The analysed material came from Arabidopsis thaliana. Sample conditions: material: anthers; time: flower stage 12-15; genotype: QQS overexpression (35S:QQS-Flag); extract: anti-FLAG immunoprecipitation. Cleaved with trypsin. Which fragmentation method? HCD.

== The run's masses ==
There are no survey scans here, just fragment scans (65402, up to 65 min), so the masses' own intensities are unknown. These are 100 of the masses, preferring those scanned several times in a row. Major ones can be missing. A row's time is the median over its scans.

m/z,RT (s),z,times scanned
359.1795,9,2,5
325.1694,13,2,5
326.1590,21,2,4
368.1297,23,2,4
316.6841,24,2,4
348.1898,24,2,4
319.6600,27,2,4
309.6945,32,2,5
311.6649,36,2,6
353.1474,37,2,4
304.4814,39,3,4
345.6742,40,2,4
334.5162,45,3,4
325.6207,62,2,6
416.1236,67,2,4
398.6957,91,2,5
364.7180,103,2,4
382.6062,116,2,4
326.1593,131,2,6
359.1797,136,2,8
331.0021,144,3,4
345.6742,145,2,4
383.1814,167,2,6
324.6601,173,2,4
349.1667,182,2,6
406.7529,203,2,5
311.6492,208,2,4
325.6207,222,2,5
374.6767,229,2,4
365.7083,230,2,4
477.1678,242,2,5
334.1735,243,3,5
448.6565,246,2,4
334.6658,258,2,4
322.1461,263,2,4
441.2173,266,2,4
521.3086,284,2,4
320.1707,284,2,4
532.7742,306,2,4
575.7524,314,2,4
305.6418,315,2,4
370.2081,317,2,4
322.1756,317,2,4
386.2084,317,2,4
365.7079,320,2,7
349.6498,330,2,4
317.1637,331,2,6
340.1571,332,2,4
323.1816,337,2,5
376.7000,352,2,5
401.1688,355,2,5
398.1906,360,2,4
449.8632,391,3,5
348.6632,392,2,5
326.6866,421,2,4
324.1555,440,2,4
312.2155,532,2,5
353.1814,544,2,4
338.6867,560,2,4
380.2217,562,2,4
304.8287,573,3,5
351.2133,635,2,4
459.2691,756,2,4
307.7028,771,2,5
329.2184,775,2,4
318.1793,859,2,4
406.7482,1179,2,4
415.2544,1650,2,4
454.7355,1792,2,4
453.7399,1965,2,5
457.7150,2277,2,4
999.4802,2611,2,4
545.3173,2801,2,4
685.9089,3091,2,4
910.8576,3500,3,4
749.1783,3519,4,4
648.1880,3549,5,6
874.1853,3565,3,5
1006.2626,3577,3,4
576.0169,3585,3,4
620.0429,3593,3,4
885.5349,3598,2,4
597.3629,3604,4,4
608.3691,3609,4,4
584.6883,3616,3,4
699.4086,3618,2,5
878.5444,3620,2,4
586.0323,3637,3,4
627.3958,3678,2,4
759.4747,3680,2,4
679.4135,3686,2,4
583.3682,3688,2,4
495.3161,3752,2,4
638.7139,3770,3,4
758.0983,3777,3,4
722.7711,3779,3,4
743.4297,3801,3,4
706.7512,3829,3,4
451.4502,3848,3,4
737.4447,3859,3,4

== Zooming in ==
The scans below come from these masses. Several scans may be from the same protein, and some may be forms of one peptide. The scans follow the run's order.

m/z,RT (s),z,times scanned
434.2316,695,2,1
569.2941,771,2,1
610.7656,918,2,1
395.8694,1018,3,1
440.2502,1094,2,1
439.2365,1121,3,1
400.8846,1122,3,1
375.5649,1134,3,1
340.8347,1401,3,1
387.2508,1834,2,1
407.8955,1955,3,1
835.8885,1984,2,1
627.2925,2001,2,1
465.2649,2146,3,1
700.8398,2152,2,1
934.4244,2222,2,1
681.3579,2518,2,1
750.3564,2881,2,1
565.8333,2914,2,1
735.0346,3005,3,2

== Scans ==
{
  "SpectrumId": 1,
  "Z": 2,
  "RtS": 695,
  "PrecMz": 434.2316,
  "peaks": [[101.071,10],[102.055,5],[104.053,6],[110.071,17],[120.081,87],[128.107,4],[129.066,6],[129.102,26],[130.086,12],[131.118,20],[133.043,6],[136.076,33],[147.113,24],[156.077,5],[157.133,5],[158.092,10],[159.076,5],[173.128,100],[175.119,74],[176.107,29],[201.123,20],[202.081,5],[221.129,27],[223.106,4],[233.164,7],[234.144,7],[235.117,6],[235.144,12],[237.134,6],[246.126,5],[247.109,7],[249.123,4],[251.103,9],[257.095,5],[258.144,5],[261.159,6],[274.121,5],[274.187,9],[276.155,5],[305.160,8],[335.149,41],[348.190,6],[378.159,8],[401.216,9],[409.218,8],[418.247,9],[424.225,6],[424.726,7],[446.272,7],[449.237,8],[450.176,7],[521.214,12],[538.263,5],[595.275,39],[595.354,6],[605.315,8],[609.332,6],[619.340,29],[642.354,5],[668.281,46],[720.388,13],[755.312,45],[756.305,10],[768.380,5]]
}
ID: FTGLTNSK (confidence 0.99)
Annotation: 120.081 = Imm-F | 129.102 = y1-H2O | 130.086 = y1-NH3 | 147.113 = y1 | 221.129 = a2 | 234.144 = y2 | 249.123 = b2 | 348.190 = y3 | 401.216 = b4-H2O | 449.237 = y4 | 619.340 = y6 | 720.388 = y7

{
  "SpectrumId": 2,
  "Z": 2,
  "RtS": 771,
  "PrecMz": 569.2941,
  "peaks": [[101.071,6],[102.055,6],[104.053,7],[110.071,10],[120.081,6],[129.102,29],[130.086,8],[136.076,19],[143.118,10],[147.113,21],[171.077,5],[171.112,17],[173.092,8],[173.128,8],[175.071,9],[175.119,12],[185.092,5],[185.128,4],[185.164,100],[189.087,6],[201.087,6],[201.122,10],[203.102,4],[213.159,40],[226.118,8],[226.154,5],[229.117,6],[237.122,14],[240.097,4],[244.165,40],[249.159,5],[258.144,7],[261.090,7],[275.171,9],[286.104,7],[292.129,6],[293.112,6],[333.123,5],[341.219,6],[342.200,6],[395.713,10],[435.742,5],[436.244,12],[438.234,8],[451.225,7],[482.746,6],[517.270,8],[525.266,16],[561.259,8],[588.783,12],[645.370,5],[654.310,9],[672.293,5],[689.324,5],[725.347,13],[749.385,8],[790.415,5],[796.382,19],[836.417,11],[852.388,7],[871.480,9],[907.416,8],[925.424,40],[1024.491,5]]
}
ID: LVEAAESYQK (confidence 0.99)
Annotation: 101.071 = Imm-Q | 102.055 = Imm-E | 129.102 = y1-H2O | 130.086 = y1-NH3 | 136.076 = Imm-Y | 147.113 = y1 | 173.092 = int. EA-CO | 185.164 = a2 | 201.087 = int. EA | 201.122 = int. VE-CO | 213.159 = b2 | 229.117 = int. VE | 258.144 = y2-NH3 | 275.171 = y2 | 292.129 = int. YQ | 342.200 = b3 | 438.234 = y3 | 525.266 = y4 | 654.310 = y5 | 725.347 = y6 | 796.382 = y7 | 907.416 = y8-H2O | 925.424 = y8 | 1024.491 = y9

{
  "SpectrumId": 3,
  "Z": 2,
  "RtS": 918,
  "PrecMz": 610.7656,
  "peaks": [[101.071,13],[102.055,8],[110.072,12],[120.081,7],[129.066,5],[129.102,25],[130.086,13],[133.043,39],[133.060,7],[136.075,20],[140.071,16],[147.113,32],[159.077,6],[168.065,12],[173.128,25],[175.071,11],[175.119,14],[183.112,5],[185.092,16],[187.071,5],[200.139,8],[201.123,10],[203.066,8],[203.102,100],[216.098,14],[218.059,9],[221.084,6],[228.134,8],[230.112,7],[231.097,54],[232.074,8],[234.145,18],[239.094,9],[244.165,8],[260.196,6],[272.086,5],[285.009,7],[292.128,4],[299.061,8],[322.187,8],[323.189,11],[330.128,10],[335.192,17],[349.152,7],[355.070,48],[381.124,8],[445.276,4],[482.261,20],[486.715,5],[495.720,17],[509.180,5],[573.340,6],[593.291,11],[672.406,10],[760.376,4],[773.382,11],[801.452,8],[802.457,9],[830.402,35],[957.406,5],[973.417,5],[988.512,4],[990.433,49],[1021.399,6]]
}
ID: TEC[Carbamidomethyl]GYQFTSK (confidence 0.99)
Annotation: 101.071 = Imm-Q | 102.055 = Imm-E | 120.081 = Imm-F | 129.102 = y1-H2O | 130.086 = y1-NH3 | 133.043 = Imm-C(cam) | 136.075 = Imm-Y | 147.113 = y1 | 203.102 = a2 | 218.059 = int. C[Carbamidomethyl]G | 231.097 = b2 | 234.145 = y2 | 292.128 = int. YQ | 335.192 = y3 | 349.152 = int. GYQ | 381.124 = int. C[Carbamidomethyl]GY | 482.261 = y4 | 486.715 = y8-H2O++ | 495.720 = y8++ | 509.180 = int. C[Carbamidomethyl]GYQ | 593.291 = y5-NH3 | 773.382 = y6 | 830.402 = y7 | 990.433 = y8

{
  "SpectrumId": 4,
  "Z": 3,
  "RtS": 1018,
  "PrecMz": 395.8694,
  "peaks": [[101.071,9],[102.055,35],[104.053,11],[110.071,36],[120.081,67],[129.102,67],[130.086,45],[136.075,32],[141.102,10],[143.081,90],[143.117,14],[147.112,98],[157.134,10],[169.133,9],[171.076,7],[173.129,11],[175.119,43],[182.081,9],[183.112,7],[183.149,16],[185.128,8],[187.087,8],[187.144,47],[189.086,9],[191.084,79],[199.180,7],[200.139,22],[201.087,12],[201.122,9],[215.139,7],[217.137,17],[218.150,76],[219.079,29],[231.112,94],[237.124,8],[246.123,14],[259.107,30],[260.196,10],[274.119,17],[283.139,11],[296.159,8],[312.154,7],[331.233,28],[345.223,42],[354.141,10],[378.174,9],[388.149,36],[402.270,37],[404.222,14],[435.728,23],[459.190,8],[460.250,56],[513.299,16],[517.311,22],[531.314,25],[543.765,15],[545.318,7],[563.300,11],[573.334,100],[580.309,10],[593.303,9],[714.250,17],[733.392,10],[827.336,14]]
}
ID: VSEHMDNIIK (confidence 0.99)
Annotation: 102.055 = Imm-E | 104.053 = Imm-M | 110.071 = Imm-H | 129.102 = y1-H2O | 130.086 = y1-NH3 | 147.112 = y1 | 187.144 = y3++ | 260.196 = y2 | 435.728 = y7++ | 543.765 = y9++ | 593.303 = parent++ | 733.392 = y6

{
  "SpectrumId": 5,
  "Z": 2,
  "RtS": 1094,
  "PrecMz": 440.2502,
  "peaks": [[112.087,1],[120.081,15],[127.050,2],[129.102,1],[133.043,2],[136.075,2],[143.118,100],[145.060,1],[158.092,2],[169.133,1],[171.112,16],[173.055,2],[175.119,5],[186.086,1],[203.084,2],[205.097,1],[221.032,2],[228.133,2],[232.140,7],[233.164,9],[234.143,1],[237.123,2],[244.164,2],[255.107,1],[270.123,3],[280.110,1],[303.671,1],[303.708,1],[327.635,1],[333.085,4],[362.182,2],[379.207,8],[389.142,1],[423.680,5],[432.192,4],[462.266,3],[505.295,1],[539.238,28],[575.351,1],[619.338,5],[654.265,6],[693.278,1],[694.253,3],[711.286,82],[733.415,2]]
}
ID: FINASLSK (confidence 0.90)
Annotation: 120.081 = Imm-F | 129.102 = y1-H2O | 233.164 = a2 | 234.143 = y2 | 505.295 = y5 | 619.338 = y6
Looks chimeric with: GIGDC[Carbamidomethyl]FGR, charge 2, m/z 441.20; its peaks: 171.112 = b2 | 175.119 = y1 | 228.133 = b3 | 232.140 = y2 | 379.207 = y3 | 539.238 = y4 | 654.265 = y5 | 711.286 = y6

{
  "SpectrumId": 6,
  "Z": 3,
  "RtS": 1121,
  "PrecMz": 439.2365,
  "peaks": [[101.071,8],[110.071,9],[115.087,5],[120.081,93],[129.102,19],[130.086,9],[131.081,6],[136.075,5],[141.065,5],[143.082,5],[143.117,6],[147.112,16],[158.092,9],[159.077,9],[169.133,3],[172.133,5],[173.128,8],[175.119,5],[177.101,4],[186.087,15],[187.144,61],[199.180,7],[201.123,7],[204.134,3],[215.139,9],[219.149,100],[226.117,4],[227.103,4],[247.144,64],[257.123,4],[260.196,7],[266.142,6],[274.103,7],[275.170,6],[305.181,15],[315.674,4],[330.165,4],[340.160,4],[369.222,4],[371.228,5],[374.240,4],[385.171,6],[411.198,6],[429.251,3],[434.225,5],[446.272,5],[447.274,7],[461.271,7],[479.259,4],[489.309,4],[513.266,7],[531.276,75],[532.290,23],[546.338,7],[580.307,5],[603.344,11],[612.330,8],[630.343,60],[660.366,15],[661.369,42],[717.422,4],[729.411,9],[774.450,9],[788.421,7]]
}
ID: NAATAVGGAAASVGAK (confidence 0.90)
Annotation: 129.102 = y1-H2O | 130.086 = y1-NH3 | 147.112 = y1 | 158.092 = a2 | 186.087 = b2 | 201.123 = y2-NH3 | 257.123 = b3 | 275.170 = y3 | 340.160 = b4-H2O | 374.240 = y4 | 411.198 = b5-H2O | 461.271 = y5 | 603.344 = y7 | 788.421 = y10

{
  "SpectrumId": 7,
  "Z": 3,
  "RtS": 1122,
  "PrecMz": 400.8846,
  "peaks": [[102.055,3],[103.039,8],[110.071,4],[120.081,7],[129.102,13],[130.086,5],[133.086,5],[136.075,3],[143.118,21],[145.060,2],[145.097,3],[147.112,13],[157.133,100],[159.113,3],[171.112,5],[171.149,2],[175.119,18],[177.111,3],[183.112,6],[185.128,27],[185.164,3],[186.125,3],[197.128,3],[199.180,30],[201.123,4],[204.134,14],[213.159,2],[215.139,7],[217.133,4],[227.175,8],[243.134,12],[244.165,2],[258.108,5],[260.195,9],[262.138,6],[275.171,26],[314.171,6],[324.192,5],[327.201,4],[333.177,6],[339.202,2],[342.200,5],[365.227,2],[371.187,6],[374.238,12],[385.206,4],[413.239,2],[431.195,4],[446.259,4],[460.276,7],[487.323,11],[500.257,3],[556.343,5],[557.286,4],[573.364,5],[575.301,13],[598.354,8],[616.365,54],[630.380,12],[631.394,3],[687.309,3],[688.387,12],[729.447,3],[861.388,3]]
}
ID: IIITEMHSTR (confidence 0.65) or VVDAMGVPIDGK (confidence 0.05) or something unlisted (confidence 0.30)
Another sequence also explains some of the peaks.
Annotation (best match): 102.055 = Imm-E | 110.071 = Imm-H | 175.119 = y1 | 199.180 = a2 | 227.175 = b2 | 431.195 = y7++ | 500.257 = y4 | 861.388 = y7

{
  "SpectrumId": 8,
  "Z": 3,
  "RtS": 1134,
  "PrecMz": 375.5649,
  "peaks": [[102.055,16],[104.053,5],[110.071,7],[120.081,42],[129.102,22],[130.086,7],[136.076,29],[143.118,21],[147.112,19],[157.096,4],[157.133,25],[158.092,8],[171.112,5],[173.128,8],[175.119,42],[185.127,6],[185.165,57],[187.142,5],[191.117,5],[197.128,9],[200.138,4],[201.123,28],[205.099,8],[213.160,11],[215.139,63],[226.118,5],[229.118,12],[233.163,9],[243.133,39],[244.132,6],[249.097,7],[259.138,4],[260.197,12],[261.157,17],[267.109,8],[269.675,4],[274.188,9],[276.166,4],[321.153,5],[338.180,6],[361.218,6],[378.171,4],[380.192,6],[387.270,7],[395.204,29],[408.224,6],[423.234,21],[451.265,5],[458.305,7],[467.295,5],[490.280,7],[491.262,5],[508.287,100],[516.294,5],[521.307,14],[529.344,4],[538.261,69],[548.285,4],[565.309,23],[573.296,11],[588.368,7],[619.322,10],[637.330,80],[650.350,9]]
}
ID: KPQIEAAIVR (confidence 0.90)
Annotation: 102.055 = Imm-E | 158.092 = y1-NH3 | 175.119 = y1 | 274.188 = y2 | 387.270 = y3 | 458.305 = y4 | 467.295 = b4 | 490.280 = y9-NH3++ | 529.344 = y5 | 650.350 = b6-NH3

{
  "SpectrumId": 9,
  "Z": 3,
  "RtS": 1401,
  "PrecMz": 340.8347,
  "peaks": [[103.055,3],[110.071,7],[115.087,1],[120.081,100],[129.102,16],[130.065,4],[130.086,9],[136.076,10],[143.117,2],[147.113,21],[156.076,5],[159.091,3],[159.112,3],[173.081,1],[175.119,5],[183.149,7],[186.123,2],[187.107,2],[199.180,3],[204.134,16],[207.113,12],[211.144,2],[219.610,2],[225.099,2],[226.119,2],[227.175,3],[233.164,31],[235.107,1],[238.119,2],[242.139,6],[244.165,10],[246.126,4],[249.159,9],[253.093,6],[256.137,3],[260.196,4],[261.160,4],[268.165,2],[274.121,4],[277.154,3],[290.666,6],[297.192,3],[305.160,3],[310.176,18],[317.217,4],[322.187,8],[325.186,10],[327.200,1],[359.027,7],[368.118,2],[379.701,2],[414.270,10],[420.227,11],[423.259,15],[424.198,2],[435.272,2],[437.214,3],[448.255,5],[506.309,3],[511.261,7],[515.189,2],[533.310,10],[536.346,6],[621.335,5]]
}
ID: FDHDALFR (confidence 0.99)
Annotation: 110.071 = Imm-H | 120.081 = Imm-F | 175.119 = y1 | 235.107 = a2 | 305.160 = y2-NH3 | 322.187 = y2 | 368.118 = int. DHD | 379.701 = y6++ | 435.272 = y3 | 437.214 = y7++ | 506.309 = y4 | 515.189 = b4 | 621.335 = y5

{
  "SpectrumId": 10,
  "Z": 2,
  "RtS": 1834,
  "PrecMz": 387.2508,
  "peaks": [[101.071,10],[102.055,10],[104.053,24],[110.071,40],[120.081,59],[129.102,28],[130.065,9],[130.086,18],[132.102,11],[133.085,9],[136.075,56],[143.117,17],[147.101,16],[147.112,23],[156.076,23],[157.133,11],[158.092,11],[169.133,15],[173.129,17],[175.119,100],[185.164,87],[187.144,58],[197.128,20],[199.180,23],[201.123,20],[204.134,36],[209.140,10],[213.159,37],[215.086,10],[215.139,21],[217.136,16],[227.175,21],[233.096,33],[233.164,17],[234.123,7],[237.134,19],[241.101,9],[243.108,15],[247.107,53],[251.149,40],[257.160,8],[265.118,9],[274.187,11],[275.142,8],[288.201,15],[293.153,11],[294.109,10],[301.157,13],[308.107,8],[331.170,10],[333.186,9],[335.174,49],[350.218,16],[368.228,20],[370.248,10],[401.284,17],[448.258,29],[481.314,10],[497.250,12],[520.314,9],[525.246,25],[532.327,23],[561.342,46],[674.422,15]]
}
ID: VLILMGK (confidence 0.95)
Annotation: 104.053 = Imm-M | 129.102 = y1-H2O | 130.086 = y1-NH3 | 147.112 = y1 | 185.164 = a2 | 204.134 = y2 | 213.159 = b2 | 335.174 = y3 | 448.258 = y4 | 561.342 = y5 | 674.422 = y6

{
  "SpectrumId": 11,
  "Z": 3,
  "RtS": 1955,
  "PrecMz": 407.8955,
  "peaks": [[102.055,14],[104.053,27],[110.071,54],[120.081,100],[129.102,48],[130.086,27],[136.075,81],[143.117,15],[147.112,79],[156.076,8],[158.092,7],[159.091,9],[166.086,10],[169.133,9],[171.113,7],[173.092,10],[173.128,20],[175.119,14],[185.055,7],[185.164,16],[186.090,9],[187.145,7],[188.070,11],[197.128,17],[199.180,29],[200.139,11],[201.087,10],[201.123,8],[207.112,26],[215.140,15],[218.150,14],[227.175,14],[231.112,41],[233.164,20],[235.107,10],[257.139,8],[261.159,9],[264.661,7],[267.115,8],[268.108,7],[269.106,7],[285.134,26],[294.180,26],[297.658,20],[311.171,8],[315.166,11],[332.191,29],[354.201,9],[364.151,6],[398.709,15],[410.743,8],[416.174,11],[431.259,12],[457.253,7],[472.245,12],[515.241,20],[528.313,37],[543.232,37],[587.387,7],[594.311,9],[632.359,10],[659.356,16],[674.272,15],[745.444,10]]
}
ID: YAEILEDLKK (confidence 0.98)
Annotation: 102.055 = Imm-E | 129.102 = y1-H2O | 130.086 = y1-NH3 | 136.075 = Imm-Y | 147.112 = y1 | 207.112 = a2 | 235.107 = b2 | 364.151 = b3 | 632.359 = y5 | 745.444 = y6

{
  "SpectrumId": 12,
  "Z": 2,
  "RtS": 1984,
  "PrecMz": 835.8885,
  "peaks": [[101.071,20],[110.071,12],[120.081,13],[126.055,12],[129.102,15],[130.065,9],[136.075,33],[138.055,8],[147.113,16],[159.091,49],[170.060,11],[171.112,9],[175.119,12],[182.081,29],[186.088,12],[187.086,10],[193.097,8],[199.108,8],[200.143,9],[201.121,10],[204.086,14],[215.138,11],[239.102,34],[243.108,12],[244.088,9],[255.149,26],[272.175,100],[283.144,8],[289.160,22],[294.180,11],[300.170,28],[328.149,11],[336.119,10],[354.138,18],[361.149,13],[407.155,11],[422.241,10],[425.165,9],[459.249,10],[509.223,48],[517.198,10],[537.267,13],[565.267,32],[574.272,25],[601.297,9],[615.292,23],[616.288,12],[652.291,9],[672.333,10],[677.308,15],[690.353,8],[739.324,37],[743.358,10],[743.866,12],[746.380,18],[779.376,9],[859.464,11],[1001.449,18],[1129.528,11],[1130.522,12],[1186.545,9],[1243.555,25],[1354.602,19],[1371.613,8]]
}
ID: WIQGGQYVSDDQFK (confidence 0.90)
Annotation: 101.071 = Imm-Q | 120.081 = Imm-F | 129.102 = y1-H2O | 136.075 = Imm-Y | 147.113 = y1 | 159.091 = Imm-W | 186.088 = int. QG | 243.108 = int. QGG | 272.175 = a2 | 294.180 = y2 | 300.170 = b2 | 422.241 = y3 | 537.267 = y4 | 565.267 = y9++ | 652.291 = y5 | 677.308 = y12-H2O++ | 739.324 = y6 | 1001.449 = y8 | 1186.545 = y10 | 1243.555 = y11 | 1354.602 = y12-NH3 | 1371.613 = y12

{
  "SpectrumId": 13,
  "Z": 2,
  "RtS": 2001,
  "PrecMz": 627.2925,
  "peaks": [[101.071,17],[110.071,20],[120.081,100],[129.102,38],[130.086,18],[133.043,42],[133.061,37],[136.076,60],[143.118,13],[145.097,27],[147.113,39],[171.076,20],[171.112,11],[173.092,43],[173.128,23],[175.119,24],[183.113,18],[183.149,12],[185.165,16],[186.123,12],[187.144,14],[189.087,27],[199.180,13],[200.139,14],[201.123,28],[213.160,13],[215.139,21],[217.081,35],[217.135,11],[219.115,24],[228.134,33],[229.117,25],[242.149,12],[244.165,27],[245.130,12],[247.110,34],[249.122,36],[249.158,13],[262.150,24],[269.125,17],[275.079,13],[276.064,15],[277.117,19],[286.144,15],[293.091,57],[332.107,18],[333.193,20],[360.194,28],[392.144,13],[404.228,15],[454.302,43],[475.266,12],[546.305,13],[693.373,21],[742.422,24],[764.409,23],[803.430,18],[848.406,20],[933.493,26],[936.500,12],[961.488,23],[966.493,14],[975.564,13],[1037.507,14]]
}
ID: TDDSAAFAAAWK (confidence 0.99)
Annotation: 120.081 = Imm-F | 129.102 = y1-H2O | 130.086 = y1-NH3 | 147.113 = y1 | 189.087 = a2 | 217.081 = b2 | 332.107 = b3 | 333.193 = y2 | 404.228 = y3 | 475.266 = y4 | 546.305 = y5 | 693.373 = y6 | 764.409 = y7 | 1037.507 = y10

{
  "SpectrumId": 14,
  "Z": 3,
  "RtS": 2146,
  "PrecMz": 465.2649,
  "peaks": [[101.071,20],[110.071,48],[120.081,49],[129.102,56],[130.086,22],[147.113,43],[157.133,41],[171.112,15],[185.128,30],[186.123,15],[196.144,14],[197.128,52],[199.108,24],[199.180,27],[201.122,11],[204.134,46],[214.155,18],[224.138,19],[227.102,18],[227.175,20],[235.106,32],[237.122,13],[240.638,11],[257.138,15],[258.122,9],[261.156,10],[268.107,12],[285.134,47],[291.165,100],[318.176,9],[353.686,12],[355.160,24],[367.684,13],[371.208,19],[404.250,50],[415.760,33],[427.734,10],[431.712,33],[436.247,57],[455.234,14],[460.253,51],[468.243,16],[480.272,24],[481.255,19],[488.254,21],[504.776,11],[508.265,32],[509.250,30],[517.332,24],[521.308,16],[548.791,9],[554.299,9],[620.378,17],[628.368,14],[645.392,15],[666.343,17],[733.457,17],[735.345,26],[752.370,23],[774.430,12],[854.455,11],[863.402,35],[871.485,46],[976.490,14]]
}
ID: IALSDINLVHNGK (confidence 0.98)
Annotation: 110.071 = Imm-H | 129.102 = y1-H2O | 130.086 = y1-NH3 | 147.113 = y1 | 157.133 = a2 | 185.128 = b2 | 186.123 = y2-H2O | 204.134 = y2 | 318.176 = y3 | 455.234 = y4 | 548.791 = y10++ | 554.299 = y5

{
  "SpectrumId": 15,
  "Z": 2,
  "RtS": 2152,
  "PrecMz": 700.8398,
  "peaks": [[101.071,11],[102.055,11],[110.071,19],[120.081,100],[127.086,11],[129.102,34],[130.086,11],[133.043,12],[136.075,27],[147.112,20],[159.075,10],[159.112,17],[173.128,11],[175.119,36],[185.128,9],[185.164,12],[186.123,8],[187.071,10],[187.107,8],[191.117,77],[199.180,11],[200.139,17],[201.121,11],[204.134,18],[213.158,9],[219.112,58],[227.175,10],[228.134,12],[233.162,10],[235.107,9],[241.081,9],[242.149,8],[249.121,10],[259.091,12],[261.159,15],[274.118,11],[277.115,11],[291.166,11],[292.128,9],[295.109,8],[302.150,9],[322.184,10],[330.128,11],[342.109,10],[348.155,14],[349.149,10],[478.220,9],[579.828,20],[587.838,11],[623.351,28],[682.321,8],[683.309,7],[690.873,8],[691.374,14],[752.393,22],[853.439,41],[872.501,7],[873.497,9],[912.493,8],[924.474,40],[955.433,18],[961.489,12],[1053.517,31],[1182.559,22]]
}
ID: AFEEATESTLFR (confidence 0.99)
Annotation: 102.055 = Imm-E | 120.081 = Imm-F | 175.119 = y1 | 191.117 = a2 | 219.112 = b2 | 233.162 = int. LF-CO | 241.081 = int. EE-H2O | 249.121 = int. FE-CO | 259.091 = int. EE | 261.159 = int. LF | 277.115 = int. FE | 322.184 = y2 | 330.128 = int. EEA | 348.155 = b3 | 623.351 = y5 | 752.393 = y6 | 853.439 = y7 | 924.474 = y8 | 1053.517 = y9 | 1182.559 = y10

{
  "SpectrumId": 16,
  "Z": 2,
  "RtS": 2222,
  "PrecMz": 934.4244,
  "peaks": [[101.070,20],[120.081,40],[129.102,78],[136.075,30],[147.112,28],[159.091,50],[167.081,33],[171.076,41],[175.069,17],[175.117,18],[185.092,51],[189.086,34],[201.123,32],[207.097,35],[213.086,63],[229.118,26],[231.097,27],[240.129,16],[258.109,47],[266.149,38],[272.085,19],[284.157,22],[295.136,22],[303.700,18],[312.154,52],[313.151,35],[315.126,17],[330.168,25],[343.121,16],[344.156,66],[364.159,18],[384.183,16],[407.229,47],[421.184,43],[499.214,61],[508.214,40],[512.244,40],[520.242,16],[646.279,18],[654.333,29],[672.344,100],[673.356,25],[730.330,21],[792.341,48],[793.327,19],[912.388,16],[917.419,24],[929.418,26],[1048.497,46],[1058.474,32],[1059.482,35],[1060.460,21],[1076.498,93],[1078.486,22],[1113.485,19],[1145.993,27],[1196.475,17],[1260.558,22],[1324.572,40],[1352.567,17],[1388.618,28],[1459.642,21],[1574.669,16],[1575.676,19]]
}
ID: ETVWRPC[Carbamidomethyl]FPSQADSST (confidence 0.90)
Annotation: 101.070 = Imm-Q | 120.081 = Imm-F | 159.091 = Imm-W | 189.086 = y2-H2O | 207.097 = y2 | 213.086 = b2-H2O | 231.097 = b2 | 295.136 = int. PSQ-H2O | 312.154 = b3-H2O | 313.151 = int. PSQ | 315.126 = int. QAD | 330.168 = b3 | 384.183 = int. PSQA | 499.214 = int. PSQAD | 654.333 = b5-H2O | 672.344 = b5 | 730.330 = b12++ | 792.341 = y8 | 912.388 = b7-NH3 | 929.418 = b7 | 1048.497 = a8 | 1058.474 = b8-H2O | 1059.482 = b8-NH3 | 1076.498 = b8 | 1196.475 = y11 | 1260.558 = b10 | 1352.567 = y12 | 1388.618 = b11 | 1459.642 = b12 | 1574.669 = b13 | 1575.676 = b13 iso1

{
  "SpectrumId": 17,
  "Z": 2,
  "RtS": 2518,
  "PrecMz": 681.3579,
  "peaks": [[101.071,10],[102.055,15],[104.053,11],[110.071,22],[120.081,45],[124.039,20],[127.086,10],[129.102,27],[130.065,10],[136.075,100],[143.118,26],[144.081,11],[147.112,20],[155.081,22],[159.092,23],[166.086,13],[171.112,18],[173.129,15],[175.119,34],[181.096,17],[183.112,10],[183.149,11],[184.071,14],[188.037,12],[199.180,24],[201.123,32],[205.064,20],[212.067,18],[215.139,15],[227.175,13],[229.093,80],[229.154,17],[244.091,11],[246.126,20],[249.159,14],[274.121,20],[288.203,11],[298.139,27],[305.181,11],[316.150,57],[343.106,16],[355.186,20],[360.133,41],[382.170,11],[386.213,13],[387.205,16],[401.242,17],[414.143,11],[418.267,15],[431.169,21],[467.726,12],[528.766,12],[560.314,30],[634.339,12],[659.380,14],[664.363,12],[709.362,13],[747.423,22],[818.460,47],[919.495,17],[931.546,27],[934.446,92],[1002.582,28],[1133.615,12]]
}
ID: NNMAIALTDLGTK (confidence 0.99)
Annotation: 104.053 = Imm-M | 129.102 = y1-H2O | 147.112 = y1 | 212.067 = b2-NH3 | 229.093 = b2 | 305.181 = y3 | 343.106 = b3-NH3 | 360.133 = b3 | 387.205 = int. MAIA | 401.242 = y4-NH3 | 414.143 = b4-NH3 | 418.267 = y4 | 431.169 = b4 | 634.339 = y6 | 747.423 = y7 | 818.460 = y8 | 931.546 = y9 | 1002.582 = y10 | 1133.615 = y11

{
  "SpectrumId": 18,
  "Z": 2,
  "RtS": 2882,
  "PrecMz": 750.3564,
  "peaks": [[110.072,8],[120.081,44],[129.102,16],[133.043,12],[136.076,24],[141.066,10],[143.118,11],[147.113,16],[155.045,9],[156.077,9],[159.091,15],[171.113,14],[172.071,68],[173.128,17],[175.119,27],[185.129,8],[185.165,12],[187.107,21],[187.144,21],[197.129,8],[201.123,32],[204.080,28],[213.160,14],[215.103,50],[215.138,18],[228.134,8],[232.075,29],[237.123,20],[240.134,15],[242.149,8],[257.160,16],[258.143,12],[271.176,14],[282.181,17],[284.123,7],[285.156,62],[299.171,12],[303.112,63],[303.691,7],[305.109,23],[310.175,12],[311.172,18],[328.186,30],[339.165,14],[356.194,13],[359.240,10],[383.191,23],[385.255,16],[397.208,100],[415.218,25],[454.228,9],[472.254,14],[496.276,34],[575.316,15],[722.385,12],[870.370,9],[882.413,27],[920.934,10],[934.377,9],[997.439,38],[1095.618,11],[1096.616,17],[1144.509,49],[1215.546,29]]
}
ID: GNLAFDC[Carbamidomethyl]FSEAIR (confidence 0.90)
Annotation: 120.081 = Imm-F | 133.043 = Imm-C(cam) | 155.045 = b2-NH3 | 172.071 = b2 | 175.119 = y1 | 257.160 = a3 | 271.176 = y2-NH3 | 285.156 = b3 | 299.171 = int. NLA | 339.165 = b4-NH3 | 356.194 = b4 | 359.240 = y3 | 575.316 = y5 | 722.385 = y6 | 882.413 = y7 | 997.439 = y8 | 1144.509 = y9 | 1215.546 = y10

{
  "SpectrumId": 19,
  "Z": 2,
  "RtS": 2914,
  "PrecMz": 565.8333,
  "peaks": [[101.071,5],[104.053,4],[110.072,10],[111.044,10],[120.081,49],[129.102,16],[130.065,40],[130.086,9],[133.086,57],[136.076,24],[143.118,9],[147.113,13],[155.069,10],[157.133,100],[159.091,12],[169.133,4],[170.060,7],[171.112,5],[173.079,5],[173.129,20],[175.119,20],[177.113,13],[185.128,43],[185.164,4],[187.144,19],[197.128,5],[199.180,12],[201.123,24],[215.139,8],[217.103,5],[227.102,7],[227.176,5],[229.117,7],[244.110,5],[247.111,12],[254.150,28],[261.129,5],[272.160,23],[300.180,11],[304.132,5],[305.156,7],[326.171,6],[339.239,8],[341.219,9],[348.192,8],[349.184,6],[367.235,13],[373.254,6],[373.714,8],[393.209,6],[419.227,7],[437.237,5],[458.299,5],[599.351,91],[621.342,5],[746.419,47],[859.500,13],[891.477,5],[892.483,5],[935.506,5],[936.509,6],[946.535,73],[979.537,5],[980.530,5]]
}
ID: AISLFPEVVR (confidence 0.99)
Annotation: 120.081 = Imm-F | 157.133 = a2 | 173.129 = int. IS-CO | 175.119 = y1 | 185.128 = b2 | 201.123 = int. IS | 227.102 = int. PE | 229.117 = int. EV | 254.150 = b3-H2O | 272.160 = b3 | 300.180 = y5++ | 326.171 = int. PEV | 348.192 = int. SLF | 367.235 = b4-H2O | 373.254 = y3 | 373.714 = y6++ | 599.351 = y5 | 746.419 = y6 | 859.500 = y7 | 946.535 = y8

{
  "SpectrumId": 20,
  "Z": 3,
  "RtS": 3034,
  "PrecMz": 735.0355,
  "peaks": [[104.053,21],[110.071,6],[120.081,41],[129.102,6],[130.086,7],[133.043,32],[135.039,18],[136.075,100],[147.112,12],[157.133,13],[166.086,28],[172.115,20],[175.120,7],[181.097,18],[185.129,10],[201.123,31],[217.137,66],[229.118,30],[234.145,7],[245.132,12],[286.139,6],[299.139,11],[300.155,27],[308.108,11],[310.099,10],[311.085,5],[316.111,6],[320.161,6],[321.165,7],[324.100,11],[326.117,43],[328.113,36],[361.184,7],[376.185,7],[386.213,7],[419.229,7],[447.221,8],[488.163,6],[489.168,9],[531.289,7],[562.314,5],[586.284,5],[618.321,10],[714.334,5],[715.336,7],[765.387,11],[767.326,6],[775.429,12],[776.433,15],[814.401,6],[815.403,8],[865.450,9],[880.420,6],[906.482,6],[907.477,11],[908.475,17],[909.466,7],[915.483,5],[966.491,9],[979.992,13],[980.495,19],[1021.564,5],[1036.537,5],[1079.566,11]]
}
ID: MLDDLNTAHILTGAYQDALK (confidence 0.90)
Annotation: 104.053 = Imm-M | 110.071 = Imm-H | 129.102 = y1-H2O | 130.086 = y1-NH3 | 136.075 = Imm-Y | 147.112 = y1 | 217.137 = a2 | 245.132 = b2 | 300.155 = int. DAL | 531.289 = y10-H2O++ | 815.403 = b15++ | 865.450 = y8 | 966.491 = y9 | 979.992 = y18++ | 980.495 = y18++ iso1 | 1036.537 = y19++ | 1079.566 = y10

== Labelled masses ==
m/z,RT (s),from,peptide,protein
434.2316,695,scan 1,FTGLTNSK,At3g07850
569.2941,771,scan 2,LVEAAESYQK,SPY
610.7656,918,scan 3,TEC[Carbamidomethyl]GYQFTSK,CUL3A (or a close relative)
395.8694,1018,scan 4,VSEHMDNIIK,At5g38830
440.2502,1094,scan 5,FINASLSK,At5g38830
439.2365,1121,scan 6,NAATAVGGAAASVGAK,At3g07850
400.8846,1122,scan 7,IIITEMHSTR (uncertain),"hypothetical protein (A0A7G2DQG3), if the peptide is right"
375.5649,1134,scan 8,KPQIEAAIVR,CUL3A (or a close relative)
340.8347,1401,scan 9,FDHDALFR,IBR3
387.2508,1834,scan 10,VLILMGK,IBR3
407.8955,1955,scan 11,YAEILEDLKK,F23E12.80
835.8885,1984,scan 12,WIQGGQYVSDDQFK,a variant or close relative of hypothetical protein (A0A7G2DQG3)
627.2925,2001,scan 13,TDDSAAFAAAWK,At3g07850
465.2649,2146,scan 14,IALSDINLVHNGK,At3g07850
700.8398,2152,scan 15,AFEEATESTLFR,hypothetical protein (A0A7G2DQG3)
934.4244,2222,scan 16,ETVWRPC[Carbamidomethyl]FPSQADSST,At5g38830
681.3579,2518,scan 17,NNMAIALTDLGTK,SPY
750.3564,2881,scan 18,GNLAFDC[Carbamidomethyl]FSEAIR,SPY
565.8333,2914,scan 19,AISLFPEVVR,F23E12.80
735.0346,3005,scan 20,MLDDLNTAHILTGAYQDALK,At5g38830

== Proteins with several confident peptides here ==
- Scans 1, 6, 13 and 14: 4 peptides of Exopolygalacturonase clone GBGA483 (At3g07850, P49063). These scans cover residues 45-60, 83-94, 194-201 and 400-412 of its 444 residues.
- Scans 2, 17 and 18: 3 peptides of Probable UDP-N-acetylglucosamine--peptide N-acetylglucosaminyltransferase SPINDLY (SPY, Q96301). These scans cover residues 93-105, 127-136 and 258-270 of its 914 residues.
- Scans 3 and 8: 2 peptides of Cullin-3A (CUL3A, Q9ZVH4). These scans cover residues 451-460 and 664-673 of its 732 residues. Each could also come from a close relative.
- Scans 4, 5, 16 and 20: 4 peptides of Cysteine--tRNA ligase 2, cytoplasmic (At5g38830, B3LFA4). These scans cover residues 120-129, 370-397 and 496-511 of its 511 residues.
- Scans 9 and 10: 2 peptides of Probable acyl-CoA dehydrogenase IBR3 (IBR3, Q8RWZ3). These scans cover residues 18-25 and 600-606 of its 824 residues.
- Scans 11 and 19: 2 peptides of Uncharacterized protein AT4g35360 (F23E12.80, O65492). These scans cover residues 74-83 and 133-142 of its 370 residues.
- Scans 12 and 15: 2 peptides of hypothetical protein (AT9943_LOCUS1120, A0A7G2DQG3) or of its close relatives. Scan 7 may belong here too.